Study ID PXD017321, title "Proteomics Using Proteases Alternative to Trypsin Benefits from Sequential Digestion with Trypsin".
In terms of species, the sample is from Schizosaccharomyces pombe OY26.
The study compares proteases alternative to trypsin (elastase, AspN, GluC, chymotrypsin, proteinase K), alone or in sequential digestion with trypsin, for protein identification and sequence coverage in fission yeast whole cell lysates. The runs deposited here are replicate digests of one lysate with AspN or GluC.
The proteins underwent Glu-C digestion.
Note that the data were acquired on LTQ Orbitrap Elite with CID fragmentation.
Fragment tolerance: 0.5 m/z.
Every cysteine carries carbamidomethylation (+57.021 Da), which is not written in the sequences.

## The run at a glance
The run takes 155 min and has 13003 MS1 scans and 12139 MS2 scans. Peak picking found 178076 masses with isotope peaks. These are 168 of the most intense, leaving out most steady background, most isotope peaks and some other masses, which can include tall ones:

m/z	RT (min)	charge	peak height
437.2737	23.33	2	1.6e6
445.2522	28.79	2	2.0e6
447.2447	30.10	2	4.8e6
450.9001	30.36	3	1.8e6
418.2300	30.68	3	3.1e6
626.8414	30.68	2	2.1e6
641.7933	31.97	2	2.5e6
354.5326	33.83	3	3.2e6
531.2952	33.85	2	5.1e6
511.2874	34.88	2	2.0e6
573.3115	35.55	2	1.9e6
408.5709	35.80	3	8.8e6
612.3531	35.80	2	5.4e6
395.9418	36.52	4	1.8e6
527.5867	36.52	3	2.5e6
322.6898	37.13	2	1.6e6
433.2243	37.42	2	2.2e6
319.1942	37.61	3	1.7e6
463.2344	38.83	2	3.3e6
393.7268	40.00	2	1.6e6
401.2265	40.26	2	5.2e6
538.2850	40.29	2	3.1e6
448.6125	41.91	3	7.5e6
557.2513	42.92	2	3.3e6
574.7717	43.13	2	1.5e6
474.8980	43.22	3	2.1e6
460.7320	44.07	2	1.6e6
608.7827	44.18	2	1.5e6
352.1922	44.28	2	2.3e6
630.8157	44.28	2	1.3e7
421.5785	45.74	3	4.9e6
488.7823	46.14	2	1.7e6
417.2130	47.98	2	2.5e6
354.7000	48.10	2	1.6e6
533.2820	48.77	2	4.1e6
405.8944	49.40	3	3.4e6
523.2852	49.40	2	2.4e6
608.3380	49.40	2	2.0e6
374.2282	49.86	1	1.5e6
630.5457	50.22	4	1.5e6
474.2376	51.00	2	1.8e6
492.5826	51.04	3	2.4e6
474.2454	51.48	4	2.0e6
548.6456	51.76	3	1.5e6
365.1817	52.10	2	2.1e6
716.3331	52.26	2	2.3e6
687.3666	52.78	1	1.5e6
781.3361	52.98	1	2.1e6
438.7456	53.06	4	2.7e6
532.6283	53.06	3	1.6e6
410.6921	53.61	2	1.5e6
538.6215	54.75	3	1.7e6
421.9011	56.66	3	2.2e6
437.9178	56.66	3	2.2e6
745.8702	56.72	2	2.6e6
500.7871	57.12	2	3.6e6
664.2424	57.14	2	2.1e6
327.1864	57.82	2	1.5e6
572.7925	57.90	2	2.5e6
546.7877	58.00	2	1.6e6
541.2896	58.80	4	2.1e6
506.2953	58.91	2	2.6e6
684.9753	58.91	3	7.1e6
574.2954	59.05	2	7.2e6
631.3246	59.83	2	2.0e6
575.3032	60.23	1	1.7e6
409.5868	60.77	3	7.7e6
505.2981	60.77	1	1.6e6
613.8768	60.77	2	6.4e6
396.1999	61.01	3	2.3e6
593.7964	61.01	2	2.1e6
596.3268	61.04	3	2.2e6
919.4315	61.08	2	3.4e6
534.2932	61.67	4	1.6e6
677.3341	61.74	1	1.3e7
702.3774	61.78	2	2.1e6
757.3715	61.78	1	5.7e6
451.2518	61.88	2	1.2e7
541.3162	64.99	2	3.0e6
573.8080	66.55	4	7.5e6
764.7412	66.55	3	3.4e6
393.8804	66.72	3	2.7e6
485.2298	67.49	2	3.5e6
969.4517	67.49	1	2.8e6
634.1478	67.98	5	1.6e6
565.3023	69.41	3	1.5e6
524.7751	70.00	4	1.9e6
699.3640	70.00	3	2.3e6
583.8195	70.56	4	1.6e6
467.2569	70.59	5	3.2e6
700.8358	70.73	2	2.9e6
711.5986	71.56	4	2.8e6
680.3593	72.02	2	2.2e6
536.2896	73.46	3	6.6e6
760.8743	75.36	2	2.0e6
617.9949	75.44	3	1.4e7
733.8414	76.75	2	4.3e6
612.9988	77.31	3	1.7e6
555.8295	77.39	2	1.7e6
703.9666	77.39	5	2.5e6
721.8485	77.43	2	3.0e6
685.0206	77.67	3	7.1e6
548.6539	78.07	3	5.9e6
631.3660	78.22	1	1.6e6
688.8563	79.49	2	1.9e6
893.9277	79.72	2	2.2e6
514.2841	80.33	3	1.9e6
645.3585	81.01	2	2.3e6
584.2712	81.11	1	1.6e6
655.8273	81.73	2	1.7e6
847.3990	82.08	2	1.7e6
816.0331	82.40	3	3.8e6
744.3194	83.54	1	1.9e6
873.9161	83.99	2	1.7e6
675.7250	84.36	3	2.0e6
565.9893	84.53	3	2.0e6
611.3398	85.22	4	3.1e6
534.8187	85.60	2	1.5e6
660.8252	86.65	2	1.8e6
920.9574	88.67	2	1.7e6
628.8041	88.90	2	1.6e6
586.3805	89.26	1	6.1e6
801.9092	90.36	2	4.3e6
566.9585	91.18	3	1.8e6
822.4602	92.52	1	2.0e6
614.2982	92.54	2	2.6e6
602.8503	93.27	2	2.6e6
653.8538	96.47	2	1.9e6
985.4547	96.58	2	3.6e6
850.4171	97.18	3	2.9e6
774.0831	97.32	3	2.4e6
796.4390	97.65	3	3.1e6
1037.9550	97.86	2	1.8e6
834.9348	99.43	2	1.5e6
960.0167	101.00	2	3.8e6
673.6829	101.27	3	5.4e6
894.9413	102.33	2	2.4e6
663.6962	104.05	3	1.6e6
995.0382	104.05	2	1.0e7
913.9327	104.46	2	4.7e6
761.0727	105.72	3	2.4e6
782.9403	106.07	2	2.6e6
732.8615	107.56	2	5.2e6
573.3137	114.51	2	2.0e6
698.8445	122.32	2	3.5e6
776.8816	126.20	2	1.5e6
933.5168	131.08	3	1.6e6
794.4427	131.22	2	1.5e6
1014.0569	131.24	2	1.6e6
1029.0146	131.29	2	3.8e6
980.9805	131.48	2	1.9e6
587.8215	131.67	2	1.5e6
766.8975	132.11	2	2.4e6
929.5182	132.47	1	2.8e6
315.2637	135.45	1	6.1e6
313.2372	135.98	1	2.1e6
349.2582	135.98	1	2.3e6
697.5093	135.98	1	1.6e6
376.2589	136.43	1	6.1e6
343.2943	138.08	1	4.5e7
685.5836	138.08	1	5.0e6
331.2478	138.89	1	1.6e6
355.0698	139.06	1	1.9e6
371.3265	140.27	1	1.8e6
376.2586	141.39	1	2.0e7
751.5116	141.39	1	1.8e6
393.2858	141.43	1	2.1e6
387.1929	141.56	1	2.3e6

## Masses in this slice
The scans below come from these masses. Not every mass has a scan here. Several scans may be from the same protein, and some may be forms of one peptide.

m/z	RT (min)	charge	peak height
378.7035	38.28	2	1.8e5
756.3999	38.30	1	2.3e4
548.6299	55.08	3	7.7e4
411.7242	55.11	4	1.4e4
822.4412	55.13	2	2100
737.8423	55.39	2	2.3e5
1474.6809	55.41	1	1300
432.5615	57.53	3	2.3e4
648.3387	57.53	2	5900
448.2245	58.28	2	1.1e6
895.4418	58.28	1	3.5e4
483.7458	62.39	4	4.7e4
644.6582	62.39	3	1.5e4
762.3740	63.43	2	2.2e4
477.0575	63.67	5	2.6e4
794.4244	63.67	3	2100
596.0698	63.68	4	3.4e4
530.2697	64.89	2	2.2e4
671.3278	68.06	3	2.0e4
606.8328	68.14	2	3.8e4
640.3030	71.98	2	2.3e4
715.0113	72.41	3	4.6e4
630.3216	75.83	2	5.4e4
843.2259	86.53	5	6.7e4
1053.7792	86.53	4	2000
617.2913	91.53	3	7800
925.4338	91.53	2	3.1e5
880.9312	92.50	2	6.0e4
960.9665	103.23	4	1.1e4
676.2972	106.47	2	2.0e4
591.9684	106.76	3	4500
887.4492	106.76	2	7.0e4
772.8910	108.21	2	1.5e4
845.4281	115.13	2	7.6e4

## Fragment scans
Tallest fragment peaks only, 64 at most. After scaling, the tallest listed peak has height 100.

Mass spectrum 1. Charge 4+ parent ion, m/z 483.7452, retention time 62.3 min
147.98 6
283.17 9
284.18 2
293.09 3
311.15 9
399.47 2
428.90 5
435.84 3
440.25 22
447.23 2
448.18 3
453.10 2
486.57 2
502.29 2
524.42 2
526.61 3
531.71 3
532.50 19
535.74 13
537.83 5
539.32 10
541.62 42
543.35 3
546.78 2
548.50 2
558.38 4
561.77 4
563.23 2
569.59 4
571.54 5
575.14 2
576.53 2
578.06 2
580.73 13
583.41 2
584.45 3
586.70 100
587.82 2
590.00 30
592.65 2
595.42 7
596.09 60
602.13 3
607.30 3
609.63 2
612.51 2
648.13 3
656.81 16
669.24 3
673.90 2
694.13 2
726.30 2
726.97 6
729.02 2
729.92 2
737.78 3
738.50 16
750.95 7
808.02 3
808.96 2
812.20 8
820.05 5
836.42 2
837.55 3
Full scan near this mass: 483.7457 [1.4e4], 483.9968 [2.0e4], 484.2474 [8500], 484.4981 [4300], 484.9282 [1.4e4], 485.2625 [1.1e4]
Match: FYQSRADRAKLDGLYE - 0.95
Marked peaks: y1 at 147.98; a2 at 283.17; y2 or b2 at 311.15; y9++ at 532.50; b9-H2O++ at 539.32; y14+++ or b14+++ at 541.62; y5 at 596.09; y13-H2O++ at 738.50; y7 at 837.55

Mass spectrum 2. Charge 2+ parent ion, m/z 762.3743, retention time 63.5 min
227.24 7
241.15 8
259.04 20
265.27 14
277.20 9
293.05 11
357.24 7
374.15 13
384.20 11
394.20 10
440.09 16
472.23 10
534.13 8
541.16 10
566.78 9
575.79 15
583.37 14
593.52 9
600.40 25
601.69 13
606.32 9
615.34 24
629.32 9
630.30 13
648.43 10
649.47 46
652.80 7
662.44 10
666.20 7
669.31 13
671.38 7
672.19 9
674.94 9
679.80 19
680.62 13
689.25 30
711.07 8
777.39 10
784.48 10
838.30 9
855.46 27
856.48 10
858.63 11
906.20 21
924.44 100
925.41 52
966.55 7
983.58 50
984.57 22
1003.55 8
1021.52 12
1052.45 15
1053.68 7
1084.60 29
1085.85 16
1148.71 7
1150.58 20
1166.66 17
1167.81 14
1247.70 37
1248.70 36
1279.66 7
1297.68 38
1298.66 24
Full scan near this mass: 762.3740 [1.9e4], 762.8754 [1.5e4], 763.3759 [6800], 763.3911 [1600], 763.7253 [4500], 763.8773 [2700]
Match: LIMNKPSAQTYEE - 0.99
Marked peaks: b2 at 227.24; y2 at 277.20; y3 at 440.09; b4 at 472.23; y4 at 541.16; b5-NH3 at 583.37; b5 at 600.40; y11++ at 649.47; y5 at 669.31; b12++ at 689.25; b7 at 784.48; b8 at 855.46; b8 isotope at 856.48; y8 at 924.44; y8 isotope at 925.41; b9-NH3 at 966.55; b9 at 983.58; b9 isotope at 984.57; y9 at 1052.45; b10 at 1084.60; y10-H2O at 1148.71; y10 at 1166.66; y10 isotope at 1167.81; b11 at 1247.70; b11 isotope at 1248.70; y11-H2O at 1279.66; y11 at 1297.68; y11 isotope at 1298.66

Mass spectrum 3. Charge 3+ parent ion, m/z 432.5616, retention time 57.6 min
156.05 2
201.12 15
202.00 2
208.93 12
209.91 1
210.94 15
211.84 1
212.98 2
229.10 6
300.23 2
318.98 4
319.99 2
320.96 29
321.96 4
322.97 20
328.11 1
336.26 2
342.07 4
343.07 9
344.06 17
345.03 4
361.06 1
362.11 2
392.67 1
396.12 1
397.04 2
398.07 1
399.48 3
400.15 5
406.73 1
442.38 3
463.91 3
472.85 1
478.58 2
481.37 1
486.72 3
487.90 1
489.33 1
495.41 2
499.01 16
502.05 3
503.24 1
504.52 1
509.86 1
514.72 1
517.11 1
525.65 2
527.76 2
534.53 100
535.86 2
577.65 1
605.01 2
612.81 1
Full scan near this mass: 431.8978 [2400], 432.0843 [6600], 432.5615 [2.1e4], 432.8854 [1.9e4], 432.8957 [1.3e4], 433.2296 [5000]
Match: DIAIQQSDIRH - 0.99
Marked peaks: a2 at 201.12; b2 at 229.10; b3 at 300.23; y7++ at 442.38; y8++ at 499.01; y9++ at 534.53

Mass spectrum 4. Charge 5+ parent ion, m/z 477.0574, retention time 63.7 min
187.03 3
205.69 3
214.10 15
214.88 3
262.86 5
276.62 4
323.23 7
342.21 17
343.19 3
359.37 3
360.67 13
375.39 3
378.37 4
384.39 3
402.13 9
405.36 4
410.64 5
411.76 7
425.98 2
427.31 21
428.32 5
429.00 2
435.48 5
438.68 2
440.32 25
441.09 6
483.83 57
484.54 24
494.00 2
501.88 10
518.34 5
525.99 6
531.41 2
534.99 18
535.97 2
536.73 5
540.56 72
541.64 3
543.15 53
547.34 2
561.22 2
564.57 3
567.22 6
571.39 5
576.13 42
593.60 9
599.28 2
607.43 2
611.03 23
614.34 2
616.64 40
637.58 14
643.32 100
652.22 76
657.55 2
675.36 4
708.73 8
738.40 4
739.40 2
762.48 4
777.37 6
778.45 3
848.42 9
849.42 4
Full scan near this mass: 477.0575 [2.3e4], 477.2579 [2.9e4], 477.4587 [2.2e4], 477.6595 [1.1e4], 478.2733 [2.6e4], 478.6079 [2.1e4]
Match: GRQIPGEKTTYAISGFVRSKGE - 0.99
Marked peaks: y2-H2O at 187.03; b2 at 214.10; b3 at 342.21; y4-H2O at 402.13; a4 at 427.31; y8++ at 440.32; y9++ at 483.83; b9++ at 484.54; b14+++ at 501.88; b10++ at 534.99; y10++ at 540.56; y5 or y11++ at 576.13; y17+++ at 611.03; b11++ at 616.64; b12++ at 652.22; y6 at 675.36; b13++ at 708.73; b7 at 738.40; b7 isotope at 739.40; b8-H2O at 848.42

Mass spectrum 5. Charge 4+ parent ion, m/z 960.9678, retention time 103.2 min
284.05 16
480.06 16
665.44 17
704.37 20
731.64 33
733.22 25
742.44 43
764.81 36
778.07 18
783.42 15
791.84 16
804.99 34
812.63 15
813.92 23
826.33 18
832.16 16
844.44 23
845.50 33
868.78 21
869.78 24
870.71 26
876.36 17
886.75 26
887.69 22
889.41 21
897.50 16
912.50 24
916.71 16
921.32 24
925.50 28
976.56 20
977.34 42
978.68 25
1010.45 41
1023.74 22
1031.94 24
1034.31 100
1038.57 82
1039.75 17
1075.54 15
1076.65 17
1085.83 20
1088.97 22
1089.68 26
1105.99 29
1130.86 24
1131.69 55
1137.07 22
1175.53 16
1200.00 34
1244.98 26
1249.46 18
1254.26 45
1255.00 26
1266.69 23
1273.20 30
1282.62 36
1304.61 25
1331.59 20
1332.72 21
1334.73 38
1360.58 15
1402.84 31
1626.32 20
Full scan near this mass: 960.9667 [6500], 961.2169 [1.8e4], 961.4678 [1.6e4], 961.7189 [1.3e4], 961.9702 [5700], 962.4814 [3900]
Match: unassigned

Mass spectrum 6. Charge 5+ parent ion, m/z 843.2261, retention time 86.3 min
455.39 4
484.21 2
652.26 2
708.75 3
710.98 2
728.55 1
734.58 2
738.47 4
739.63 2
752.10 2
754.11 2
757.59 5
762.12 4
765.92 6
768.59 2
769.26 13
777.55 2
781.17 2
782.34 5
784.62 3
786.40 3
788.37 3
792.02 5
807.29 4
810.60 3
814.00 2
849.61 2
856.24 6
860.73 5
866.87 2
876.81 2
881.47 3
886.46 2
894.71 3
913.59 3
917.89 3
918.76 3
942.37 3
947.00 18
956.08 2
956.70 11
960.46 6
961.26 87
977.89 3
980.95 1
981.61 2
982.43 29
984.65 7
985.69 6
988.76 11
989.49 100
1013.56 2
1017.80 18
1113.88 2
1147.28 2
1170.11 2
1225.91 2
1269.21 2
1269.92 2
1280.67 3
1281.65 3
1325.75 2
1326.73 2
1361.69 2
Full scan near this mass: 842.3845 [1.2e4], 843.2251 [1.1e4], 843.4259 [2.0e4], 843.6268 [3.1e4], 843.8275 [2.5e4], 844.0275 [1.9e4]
Match: GRQIPGEKTTYAISGFVRSKGESDDCINRLTTQDGLLE - 0.90
Marked peaks: b4 at 455.39; b7 at 738.47; b7 isotope at 739.63; y27-H2O+++ at 988.76; y9 at 989.49

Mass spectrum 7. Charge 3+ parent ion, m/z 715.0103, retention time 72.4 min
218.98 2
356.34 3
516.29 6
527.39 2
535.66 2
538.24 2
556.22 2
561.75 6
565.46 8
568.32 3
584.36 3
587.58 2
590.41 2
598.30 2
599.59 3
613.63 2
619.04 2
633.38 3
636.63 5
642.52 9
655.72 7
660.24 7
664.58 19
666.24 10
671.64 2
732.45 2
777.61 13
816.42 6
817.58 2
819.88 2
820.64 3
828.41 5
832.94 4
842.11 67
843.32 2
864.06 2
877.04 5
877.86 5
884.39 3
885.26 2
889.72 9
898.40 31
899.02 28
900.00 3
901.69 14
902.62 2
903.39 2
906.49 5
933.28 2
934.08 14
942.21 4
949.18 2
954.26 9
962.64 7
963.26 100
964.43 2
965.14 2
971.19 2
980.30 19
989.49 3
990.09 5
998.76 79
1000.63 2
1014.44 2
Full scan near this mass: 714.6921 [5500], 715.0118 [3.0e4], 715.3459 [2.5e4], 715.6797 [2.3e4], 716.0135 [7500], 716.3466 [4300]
Match: ASKSHLFTQEPTPEEIEAE - 0.99
Marked peaks: b10++ at 565.46; b17+++ at 642.52; b12++ at 664.58; b18+++ at 666.24; b14++ at 777.61; y7 at 816.42; y7 isotope at 817.58; b15++ at 842.11; b16-H2O++ at 889.72; b16++ at 898.40; b17++ at 963.26; b18++ at 998.76; y9 at 1014.44

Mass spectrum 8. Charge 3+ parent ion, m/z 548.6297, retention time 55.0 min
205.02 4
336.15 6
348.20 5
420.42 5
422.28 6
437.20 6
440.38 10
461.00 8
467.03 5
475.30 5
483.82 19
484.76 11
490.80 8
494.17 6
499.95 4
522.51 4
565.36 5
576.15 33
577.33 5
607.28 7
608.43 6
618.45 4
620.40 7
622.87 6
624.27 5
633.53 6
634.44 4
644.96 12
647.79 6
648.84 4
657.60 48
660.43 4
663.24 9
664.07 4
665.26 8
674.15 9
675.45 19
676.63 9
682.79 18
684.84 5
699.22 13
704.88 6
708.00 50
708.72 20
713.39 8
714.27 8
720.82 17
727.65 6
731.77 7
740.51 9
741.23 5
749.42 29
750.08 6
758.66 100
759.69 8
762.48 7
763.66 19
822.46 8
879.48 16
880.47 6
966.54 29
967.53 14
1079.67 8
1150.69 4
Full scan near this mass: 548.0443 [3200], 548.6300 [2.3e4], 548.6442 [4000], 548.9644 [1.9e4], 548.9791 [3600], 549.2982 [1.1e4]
Against scan 4, the neutral mass is about 737.38 Da lighter. Shared peaks include that scan's y6, y8++ and y9++.
Match: KTTYAISGFVRSKGE - 0.99
Marked peaks: y2 at 205.02; y4 at 420.42; y8++ at 440.38; y9++ at 483.82; b4 at 494.17; b5 at 565.36; y5 or y11++ at 576.15; y12++ at 657.60; b6-H2O at 660.43; y6 at 675.45; y6 isotope at 676.63; y13++ at 708.00; b13++ at 720.82; y14++ at 758.66; y8 at 879.48; y8 isotope at 880.47; y9 at 966.54; y9 isotope at 967.53; y10 at 1079.67; y11 at 1150.69

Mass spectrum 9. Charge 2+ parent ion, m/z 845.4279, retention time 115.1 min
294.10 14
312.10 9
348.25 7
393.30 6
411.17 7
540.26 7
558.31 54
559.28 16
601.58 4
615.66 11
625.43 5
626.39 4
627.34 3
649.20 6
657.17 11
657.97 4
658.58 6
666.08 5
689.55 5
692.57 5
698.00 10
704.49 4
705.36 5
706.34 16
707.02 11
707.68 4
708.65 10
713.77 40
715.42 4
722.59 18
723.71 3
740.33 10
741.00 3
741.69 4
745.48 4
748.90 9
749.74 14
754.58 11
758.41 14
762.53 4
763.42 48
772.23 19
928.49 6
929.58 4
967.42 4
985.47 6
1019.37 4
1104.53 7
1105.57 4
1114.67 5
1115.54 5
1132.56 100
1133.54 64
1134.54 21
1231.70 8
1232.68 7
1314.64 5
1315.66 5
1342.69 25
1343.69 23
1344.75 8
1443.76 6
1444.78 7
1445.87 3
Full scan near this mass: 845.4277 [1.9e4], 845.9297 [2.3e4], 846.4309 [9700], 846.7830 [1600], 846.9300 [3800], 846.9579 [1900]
Match: LNFHLDTSGFPITVE - 0.99
Marked peaks: y3 at 348.25; y5-H2O at 540.26; y5 at 558.31; y5 isotope at 559.28; b5 at 625.43; y12++ at 658.58; y6 at 705.36; b13++ or b6-H2O at 722.59; b6 at 740.33; y7 at 762.53; b14++ at 772.23; b8 at 928.49; b8 isotope at 929.58; b9-H2O at 967.42; b9 at 985.47; a10 at 1104.53; b10-H2O at 1114.67; b10-NH3 at 1115.54; b10 at 1132.56; b10 isotope at 1133.54; a12 at 1314.64; b12 at 1342.69; b12 isotope at 1343.69; b13 at 1443.76; y13-H2O at 1444.78; y13-H2O isotope at 1445.87

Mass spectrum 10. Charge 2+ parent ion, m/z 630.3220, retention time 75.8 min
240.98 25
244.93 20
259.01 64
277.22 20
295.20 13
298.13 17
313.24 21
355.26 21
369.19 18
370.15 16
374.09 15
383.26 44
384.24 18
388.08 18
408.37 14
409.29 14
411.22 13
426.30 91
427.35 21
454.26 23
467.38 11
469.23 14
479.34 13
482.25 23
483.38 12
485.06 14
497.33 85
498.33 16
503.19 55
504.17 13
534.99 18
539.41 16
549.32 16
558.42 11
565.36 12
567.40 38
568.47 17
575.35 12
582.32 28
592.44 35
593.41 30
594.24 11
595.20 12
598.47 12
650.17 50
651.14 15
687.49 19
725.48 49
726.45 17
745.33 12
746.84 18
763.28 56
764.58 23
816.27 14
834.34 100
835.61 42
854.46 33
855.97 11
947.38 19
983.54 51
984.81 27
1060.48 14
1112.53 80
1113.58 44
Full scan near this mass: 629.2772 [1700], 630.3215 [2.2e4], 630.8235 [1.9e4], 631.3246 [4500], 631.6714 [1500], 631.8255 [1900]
Match: AKLLALDEEEE - 0.99
Marked peaks: y2 at 277.22; b3-H2O at 295.20; b3 at 313.24; y3-H2O at 388.08; b4-H2O at 408.37; b4 at 426.30; b4 isotope at 427.35; b5-H2O at 479.34; b5 at 497.33; b5 isotope at 498.33; b6-H2O at 592.44; y5 at 650.17; y5 isotope at 651.14; b7 at 725.48; b7 isotope at 726.45; y6 at 763.28; y7 at 834.34; b8 at 854.46; y8 at 947.38; b9 at 983.54; y9 at 1060.48; b10 at 1112.53; b10 isotope at 1113.58

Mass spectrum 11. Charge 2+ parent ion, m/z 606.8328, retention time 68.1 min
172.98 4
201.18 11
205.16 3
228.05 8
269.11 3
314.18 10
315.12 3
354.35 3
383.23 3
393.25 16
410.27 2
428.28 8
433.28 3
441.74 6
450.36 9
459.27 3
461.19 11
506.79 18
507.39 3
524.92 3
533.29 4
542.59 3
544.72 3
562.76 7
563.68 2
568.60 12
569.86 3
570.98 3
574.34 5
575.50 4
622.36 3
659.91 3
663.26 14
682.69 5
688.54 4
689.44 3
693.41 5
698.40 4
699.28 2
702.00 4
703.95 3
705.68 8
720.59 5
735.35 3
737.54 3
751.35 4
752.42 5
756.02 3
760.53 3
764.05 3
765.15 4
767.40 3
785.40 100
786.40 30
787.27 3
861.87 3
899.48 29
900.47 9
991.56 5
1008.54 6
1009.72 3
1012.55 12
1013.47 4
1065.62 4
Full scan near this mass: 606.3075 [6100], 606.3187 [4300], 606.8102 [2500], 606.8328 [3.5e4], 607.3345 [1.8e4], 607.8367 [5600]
Match: SILNPNIKGAGE - 0.99
Marked peaks: b2 at 201.18; y2 at 205.16; b3 at 314.18; y8++ at 393.25; b4-H2O at 410.27; b4 at 428.28; y9++ at 450.36; y5 at 461.19; y10++ at 506.79; y6 at 574.34; b6-NH3 at 622.36; b7-NH3 at 735.35; b7 at 752.42; y8-H2O at 767.40; y8 at 785.40; y8 isotope at 786.40; y9 at 899.48; y9 isotope at 900.47; b10-NH3 at 991.56; b10 at 1008.54; b10 isotope at 1009.72; y10 at 1012.55; y10 isotope at 1013.47; b11 at 1065.62

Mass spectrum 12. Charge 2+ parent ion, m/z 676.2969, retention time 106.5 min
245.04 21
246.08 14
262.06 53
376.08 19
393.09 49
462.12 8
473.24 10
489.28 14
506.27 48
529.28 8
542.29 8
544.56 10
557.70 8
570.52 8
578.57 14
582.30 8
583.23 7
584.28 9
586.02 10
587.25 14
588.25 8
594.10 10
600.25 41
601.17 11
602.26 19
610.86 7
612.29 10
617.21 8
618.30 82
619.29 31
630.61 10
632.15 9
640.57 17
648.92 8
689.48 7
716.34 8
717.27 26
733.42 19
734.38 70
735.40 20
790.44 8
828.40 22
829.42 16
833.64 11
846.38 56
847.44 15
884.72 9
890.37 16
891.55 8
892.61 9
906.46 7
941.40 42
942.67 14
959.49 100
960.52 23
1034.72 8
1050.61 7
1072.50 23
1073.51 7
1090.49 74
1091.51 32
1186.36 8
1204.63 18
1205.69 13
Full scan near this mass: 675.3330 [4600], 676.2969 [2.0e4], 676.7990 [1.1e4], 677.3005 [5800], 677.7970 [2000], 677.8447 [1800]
Match: MADGSGVDLLMNE - 0.99
Marked peaks: y2 at 262.06; y3-NH3 at 376.08; y3 at 393.09; b5 at 462.12; y4 at 506.27; b7-H2O at 600.25; b7-H2O isotope at 601.17; y5-NH3 at 602.26; b7 at 618.30; y6-H2O at 716.34; b8 at 733.42; y6 at 734.38; y6 isotope at 735.40; b9-H2O at 828.40; b9 at 846.38; b9 isotope at 847.44; y8 at 890.37; y8 isotope at 891.55; b10-H2O at 941.40; b10 at 959.49; b10 isotope at 960.52; b11-H2O at 1072.50; b11 at 1090.49; b11 isotope at 1091.51; b12 at 1204.63; b12 isotope at 1205.69

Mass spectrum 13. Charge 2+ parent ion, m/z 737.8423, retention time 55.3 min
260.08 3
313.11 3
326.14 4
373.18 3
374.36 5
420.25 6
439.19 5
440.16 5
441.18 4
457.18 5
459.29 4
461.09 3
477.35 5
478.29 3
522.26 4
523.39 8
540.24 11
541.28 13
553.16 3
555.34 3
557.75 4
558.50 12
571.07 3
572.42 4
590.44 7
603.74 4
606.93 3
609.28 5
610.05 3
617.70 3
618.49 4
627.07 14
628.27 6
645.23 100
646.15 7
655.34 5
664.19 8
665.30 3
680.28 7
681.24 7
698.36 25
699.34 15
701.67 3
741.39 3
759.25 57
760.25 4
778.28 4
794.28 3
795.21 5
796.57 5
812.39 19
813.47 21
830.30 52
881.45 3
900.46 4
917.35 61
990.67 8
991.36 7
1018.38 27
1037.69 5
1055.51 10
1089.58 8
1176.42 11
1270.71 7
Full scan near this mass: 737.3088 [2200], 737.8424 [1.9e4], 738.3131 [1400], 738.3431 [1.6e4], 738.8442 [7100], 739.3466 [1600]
Match: ANISATSANPQSQGE - 0.99
Marked peaks: y4 at 420.25; b5-H2O at 439.19; b5 at 457.18; b6-H2O at 540.24; b6-NH3 at 541.28; y6 or b7 at 645.23; b8-H2O at 698.36; b8-H2O isotope at 699.34; y7 at 759.25; y7 isotope at 760.25; b9-H2O or y8-H2O at 812.39; y8 at 830.30; y9 at 917.35; y10 at 1018.38; b11 at 1055.51; y12 at 1176.42

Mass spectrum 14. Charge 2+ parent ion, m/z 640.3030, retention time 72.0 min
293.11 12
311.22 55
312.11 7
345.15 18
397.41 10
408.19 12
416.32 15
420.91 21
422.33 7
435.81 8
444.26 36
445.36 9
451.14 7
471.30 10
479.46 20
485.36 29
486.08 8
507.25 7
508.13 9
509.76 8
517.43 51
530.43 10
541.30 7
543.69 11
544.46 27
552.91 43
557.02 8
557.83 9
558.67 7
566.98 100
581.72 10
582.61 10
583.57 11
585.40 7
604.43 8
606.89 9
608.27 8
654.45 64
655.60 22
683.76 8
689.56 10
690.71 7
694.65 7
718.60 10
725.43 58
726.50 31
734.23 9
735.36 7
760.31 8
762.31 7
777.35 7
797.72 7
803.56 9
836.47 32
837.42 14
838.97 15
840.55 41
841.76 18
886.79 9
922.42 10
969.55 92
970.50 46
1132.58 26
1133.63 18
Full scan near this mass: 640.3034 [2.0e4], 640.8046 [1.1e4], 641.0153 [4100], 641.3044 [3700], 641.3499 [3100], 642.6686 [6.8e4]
Match: MGRVPIADEYE - 0.99
Marked peaks: y2 at 311.22; b3 at 345.15; a4 at 416.32; b8++ at 420.91; y3-H2O at 422.33; b4 at 444.26; b4 isotope at 445.36; b9++ at 485.36; b5 at 541.30; b10++ at 566.98; y5-H2O at 608.27; b6 at 654.45; b6 isotope at 655.60; b7 at 725.43; b7 isotope at 726.50; y7 at 836.47; y7 isotope at 837.42; b8 at 840.55; b9 at 969.55; b9 isotope at 970.50; b10 at 1132.58; b10 isotope at 1133.63

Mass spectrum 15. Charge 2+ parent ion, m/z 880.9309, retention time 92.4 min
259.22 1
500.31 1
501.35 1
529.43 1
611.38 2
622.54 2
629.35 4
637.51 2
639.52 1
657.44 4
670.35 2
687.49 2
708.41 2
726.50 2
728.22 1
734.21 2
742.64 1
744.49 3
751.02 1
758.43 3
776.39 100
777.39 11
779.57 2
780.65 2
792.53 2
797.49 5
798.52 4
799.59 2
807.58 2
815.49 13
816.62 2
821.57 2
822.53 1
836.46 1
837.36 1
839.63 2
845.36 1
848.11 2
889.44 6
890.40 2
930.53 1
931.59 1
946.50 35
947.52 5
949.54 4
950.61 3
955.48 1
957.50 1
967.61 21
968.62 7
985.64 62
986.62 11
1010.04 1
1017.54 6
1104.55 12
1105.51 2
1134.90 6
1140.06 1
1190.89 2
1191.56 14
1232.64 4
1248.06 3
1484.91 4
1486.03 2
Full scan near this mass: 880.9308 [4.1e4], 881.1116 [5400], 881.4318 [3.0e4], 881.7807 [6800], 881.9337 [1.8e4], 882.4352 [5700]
Match: LQSSLQSAGLPSDSIEE - 0.90
Marked peaks: a6 at 629.35; b6 at 657.44; b7-H2O at 726.50; b7 at 744.49; y7-H2O at 758.43; y7 at 776.39; y7 isotope at 777.39; b8-H2O at 797.49; b8 at 815.49; b8 isotope at 816.62; y8 at 889.44; y8 isotope at 890.40; y9 at 946.50; y9 isotope at 947.52; b10-H2O at 967.61; b10 at 985.64; b10 isotope at 986.62; y10 at 1017.54; y11 at 1104.55; y11 isotope at 1105.51; y12 at 1232.64; b15 at 1484.91; b15 isotope at 1486.03

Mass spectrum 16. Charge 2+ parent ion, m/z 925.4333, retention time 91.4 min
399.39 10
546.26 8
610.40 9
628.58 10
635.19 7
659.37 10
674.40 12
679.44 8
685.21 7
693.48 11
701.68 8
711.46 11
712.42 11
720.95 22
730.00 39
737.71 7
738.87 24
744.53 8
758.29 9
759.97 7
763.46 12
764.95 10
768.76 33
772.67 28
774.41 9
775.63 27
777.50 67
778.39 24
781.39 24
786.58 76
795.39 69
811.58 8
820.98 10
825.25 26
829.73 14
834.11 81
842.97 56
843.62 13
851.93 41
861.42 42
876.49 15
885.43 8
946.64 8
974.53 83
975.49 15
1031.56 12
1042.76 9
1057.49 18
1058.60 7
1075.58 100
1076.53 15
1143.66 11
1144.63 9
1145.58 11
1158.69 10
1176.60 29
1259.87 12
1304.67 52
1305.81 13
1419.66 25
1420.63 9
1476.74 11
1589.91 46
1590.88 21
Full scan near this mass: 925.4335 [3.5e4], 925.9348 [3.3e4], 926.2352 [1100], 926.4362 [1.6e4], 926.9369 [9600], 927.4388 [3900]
Match: SDDCINRLTTQDGLLE - 0.99
Marked peaks: y5 at 546.26; y6 at 674.40; b13++ at 738.87; b14++ at 795.39; b15++ at 851.93; b7 at 861.42; y8 at 876.49; b8 at 974.53; b8 isotope at 975.49; b9-H2O at 1057.49; b9 at 1075.58; b9 isotope at 1076.53; y10 at 1145.58; b10-H2O at 1158.69; b10 at 1176.60; y11 at 1259.87; b11 at 1304.67; b11 isotope at 1305.81; b12 at 1419.66; b12 isotope at 1420.63; b13 at 1476.74; b14 at 1589.91; b14 isotope at 1590.88

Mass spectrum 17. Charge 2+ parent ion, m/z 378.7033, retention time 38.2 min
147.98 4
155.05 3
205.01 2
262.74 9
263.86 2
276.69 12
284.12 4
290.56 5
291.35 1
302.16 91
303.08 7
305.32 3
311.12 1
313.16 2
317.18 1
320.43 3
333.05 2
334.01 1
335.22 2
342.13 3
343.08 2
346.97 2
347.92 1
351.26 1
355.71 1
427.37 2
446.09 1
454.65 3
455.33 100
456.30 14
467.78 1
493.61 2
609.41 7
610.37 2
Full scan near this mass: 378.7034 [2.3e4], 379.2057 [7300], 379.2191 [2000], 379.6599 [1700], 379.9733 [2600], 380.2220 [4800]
Match: GRQIPGE - 0.99
Marked peaks: y1 at 147.98; b5++ at 276.69; y3-H2O at 284.12; y3 at 302.16; b3 at 342.13; b4 at 455.33; b4 isotope at 456.30; b6 at 609.41; b6 isotope at 610.37

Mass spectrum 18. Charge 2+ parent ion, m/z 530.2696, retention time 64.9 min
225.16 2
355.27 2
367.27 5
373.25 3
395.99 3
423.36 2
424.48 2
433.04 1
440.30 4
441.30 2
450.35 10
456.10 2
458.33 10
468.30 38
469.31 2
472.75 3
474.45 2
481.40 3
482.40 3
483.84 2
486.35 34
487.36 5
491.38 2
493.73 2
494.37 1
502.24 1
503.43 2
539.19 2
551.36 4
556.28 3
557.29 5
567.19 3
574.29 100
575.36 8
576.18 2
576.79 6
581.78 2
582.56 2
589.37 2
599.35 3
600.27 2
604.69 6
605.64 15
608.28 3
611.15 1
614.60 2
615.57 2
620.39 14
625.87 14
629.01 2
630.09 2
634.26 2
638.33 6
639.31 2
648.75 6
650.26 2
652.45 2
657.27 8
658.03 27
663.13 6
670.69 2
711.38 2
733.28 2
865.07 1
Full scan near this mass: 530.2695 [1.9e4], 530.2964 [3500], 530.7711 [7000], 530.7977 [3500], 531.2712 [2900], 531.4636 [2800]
Match: LATSIPQSNE - 0.90
Marked peaks: b4-H2O at 355.27; b4 at 373.25; a5 at 458.33; b5-H2O at 468.30; b5-H2O isotope at 469.31; b5 at 486.35; b5 isotope at 487.36; y5-H2O at 556.28; y5-NH3 at 557.29; y5 at 574.29; y5 isotope at 575.36; b7 at 711.38

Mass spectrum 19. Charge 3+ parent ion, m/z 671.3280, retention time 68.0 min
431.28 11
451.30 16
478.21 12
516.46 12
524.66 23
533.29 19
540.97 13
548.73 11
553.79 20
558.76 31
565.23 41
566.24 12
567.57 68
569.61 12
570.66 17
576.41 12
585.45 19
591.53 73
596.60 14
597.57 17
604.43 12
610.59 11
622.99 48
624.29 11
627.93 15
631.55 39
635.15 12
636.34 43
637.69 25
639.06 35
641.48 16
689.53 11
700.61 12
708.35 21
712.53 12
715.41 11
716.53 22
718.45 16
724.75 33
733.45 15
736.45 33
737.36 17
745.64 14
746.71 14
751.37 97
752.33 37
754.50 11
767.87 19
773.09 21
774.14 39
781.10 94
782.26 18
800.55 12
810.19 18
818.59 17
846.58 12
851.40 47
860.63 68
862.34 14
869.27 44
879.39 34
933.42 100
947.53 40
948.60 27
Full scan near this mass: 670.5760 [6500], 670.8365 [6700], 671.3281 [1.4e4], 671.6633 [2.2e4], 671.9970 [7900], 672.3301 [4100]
Match: SLIHPTSPNWQDASTTKE - 0.99
Marked peaks: b4 at 451.30; y4 at 478.21; y9++ at 533.29; y5 at 565.23; y5 isotope at 566.24; b10++ at 567.57; b11++ at 631.55; y6 at 636.34; y11++ at 639.06; b7-H2O at 718.45; b13++ at 724.75; b7 at 736.45; b7 isotope at 737.36; y7 at 751.37; y7 isotope at 752.33; b14++ at 767.87; b15++ at 818.59; b16++ at 869.27; y8 at 879.39; b17++ at 933.42; b9 at 947.53; b9 isotope at 948.60

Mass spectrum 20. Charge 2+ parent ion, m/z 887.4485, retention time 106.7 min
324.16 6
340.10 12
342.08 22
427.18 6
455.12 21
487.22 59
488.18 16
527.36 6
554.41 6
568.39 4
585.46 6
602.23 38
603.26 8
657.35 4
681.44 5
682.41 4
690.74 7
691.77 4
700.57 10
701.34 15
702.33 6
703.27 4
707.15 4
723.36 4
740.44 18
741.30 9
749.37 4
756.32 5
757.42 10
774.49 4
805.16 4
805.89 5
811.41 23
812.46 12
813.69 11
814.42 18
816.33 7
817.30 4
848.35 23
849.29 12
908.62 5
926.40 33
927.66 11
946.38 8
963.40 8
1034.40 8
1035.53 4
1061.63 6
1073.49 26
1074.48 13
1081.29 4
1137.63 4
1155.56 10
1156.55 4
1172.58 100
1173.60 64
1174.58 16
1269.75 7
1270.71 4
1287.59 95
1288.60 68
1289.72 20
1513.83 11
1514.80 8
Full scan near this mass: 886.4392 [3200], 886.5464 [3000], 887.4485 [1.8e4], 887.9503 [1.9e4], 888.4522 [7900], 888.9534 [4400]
Match: LLDGKNVADFVDPEIE - 0.99
Marked peaks: b3-H2O at 324.16; b3 at 342.08; y4 at 487.22; y4 isotope at 488.18; b5 at 527.36; y5 at 602.23; y5 isotope at 603.26; y6 at 701.34; y6 isotope at 702.33; b7-NH3 at 723.36; b7 at 740.44; b7 isotope at 741.30; b14++ at 757.42; y14++ at 774.49; b8 at 811.41; b8 isotope at 812.46; y7 at 848.35; y7 isotope at 849.29; b9 at 926.40; y8 at 963.40; y9 at 1034.40; y9 isotope at 1035.53; b10 at 1073.49; b10 isotope at 1074.48; b11-NH3 at 1155.56; b11-NH3 isotope at 1156.55; b11 at 1172.58; b11 isotope at 1173.60; b12-H2O at 1269.75; b12 at 1287.59; b12 isotope at 1288.60; b14 at 1513.83; b14 isotope at 1514.80

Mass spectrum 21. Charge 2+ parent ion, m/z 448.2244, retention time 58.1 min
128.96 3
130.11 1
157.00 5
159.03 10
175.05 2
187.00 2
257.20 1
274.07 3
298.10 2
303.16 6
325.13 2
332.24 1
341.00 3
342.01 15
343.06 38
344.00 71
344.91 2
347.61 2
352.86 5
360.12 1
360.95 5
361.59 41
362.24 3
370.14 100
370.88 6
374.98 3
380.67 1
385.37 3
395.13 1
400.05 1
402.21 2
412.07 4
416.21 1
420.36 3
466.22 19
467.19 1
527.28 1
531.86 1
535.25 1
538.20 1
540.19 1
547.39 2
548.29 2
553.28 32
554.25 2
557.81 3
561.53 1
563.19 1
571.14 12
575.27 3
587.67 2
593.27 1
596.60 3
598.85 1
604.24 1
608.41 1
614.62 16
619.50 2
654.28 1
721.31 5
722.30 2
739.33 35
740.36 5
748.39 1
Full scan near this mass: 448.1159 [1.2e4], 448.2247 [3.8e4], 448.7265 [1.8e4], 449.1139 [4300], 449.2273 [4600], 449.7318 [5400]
Match: GVWSYQR - 0.99
Marked peaks: imm(W) at 159.03; y2 at 303.16; b3 at 343.06; y5++ at 370.14; y3 at 466.22; y3 isotope at 467.19; y4 at 553.28; y4 isotope at 554.25; b5-H2O at 575.27; y5 at 739.33; y5 isotope at 740.36

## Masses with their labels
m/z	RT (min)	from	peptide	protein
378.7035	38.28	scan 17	GRQIPGE	rps21
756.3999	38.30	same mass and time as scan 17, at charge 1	GRQIPGE	rps21
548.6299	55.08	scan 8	KTTYAISGFVRSKGE	rps21
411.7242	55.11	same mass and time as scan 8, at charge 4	KTTYAISGFVRSKGE	rps21
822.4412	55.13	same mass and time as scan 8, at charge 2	KTTYAISGFVRSKGE	rps21
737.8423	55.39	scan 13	ANISATSANPQSQGE	sdh2
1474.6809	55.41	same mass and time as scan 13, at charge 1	ANISATSANPQSQGE	sdh2
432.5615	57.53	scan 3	DIAIQQSDIRH	xks1
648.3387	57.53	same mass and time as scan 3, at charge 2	DIAIQQSDIRH	xks1
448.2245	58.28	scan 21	GVWSYQR	rps21
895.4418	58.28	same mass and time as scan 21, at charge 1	GVWSYQR	rps21
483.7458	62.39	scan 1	FYQSRADRAKLDGLYE	sdh2
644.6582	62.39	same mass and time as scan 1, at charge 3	FYQSRADRAKLDGLYE	sdh2
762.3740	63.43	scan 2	LIMNKPSAQTYEE	xks1
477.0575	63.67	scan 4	GRQIPGEKTTYAISGFVRSKGE	rps21
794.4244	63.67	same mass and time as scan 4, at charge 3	GRQIPGEKTTYAISGFVRSKGE	rps21
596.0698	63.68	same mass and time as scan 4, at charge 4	GRQIPGEKTTYAISGFVRSKGE	rps21
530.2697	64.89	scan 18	LATSIPQSNE	SPCC550.15c
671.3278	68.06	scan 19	SLIHPTSPNWQDASTTKE	xks1
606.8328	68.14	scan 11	SILNPNIKGAGE	xks1
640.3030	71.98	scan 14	MGRVPIADEYE	SPCC550.15c
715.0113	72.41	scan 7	ASKSHLFTQEPTPEEIEAE	SPCC550.15c
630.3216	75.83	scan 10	AKLLALDEEEE	nog1
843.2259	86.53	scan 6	GRQIPGEKTTYAISGFVRSKGESDDCINRLTTQDGLLE	rps21
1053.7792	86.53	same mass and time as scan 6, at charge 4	GRQIPGEKTTYAISGFVRSKGESDDCINRLTTQDGLLE	rps21
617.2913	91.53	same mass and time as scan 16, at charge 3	SDDCINRLTTQDGLLE	rps21
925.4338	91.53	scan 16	SDDCINRLTTQDGLLE	rps21
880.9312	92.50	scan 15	LQSSLQSAGLPSDSIEE	nog1
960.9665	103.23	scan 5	unknown	-
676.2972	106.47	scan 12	MADGSGVDLLMNE	nog1
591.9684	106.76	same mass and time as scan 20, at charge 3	LLDGKNVADFVDPEIE	nog1
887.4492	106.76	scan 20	LLDGKNVADFVDPEIE	nog1
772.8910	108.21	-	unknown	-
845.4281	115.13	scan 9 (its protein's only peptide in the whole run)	LNFHLDTSGFPITVE	SPAC27D7.11c (rests on one peptide)

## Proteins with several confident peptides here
- Scans 1 and 13: 2 peptides of Succinate dehydrogenase [ubiquinone] iron-sulfur subunit, mitochondrial (sdh2, P21911). These scans cover residues 28-42 and 172-187 of its 275 residues.
- Scans 2, 3, 11 and 19: 4 peptides of Xylulose kinase (xks1, Q9C0U6). These scans cover residues 116-133, 363-374, 520-532 and 545-555 of its 555 residues.
- Scans 4, 6, 8, 16, 17 and 21: 6 peptides of Small ribosomal subunit protein eS21 (rps21, P05764). These scans cover residues 43-87 of its 87 residues.
- Scans 7, 14 and 18: 3 peptides of Cytoplasmic 60S subunit biogenesis factor SPCC550.15c (SPCC550.15c, O59811). These scans cover residues 168-196 and 347-357 of its 463 residues.
- Scans 10, 12, 15 and 20: 4 peptides of Probable nucleolar GTP-binding protein 1 (nog1, O94659). These scans cover residues 435-461, 524-540 and 554-566 of its 642 residues.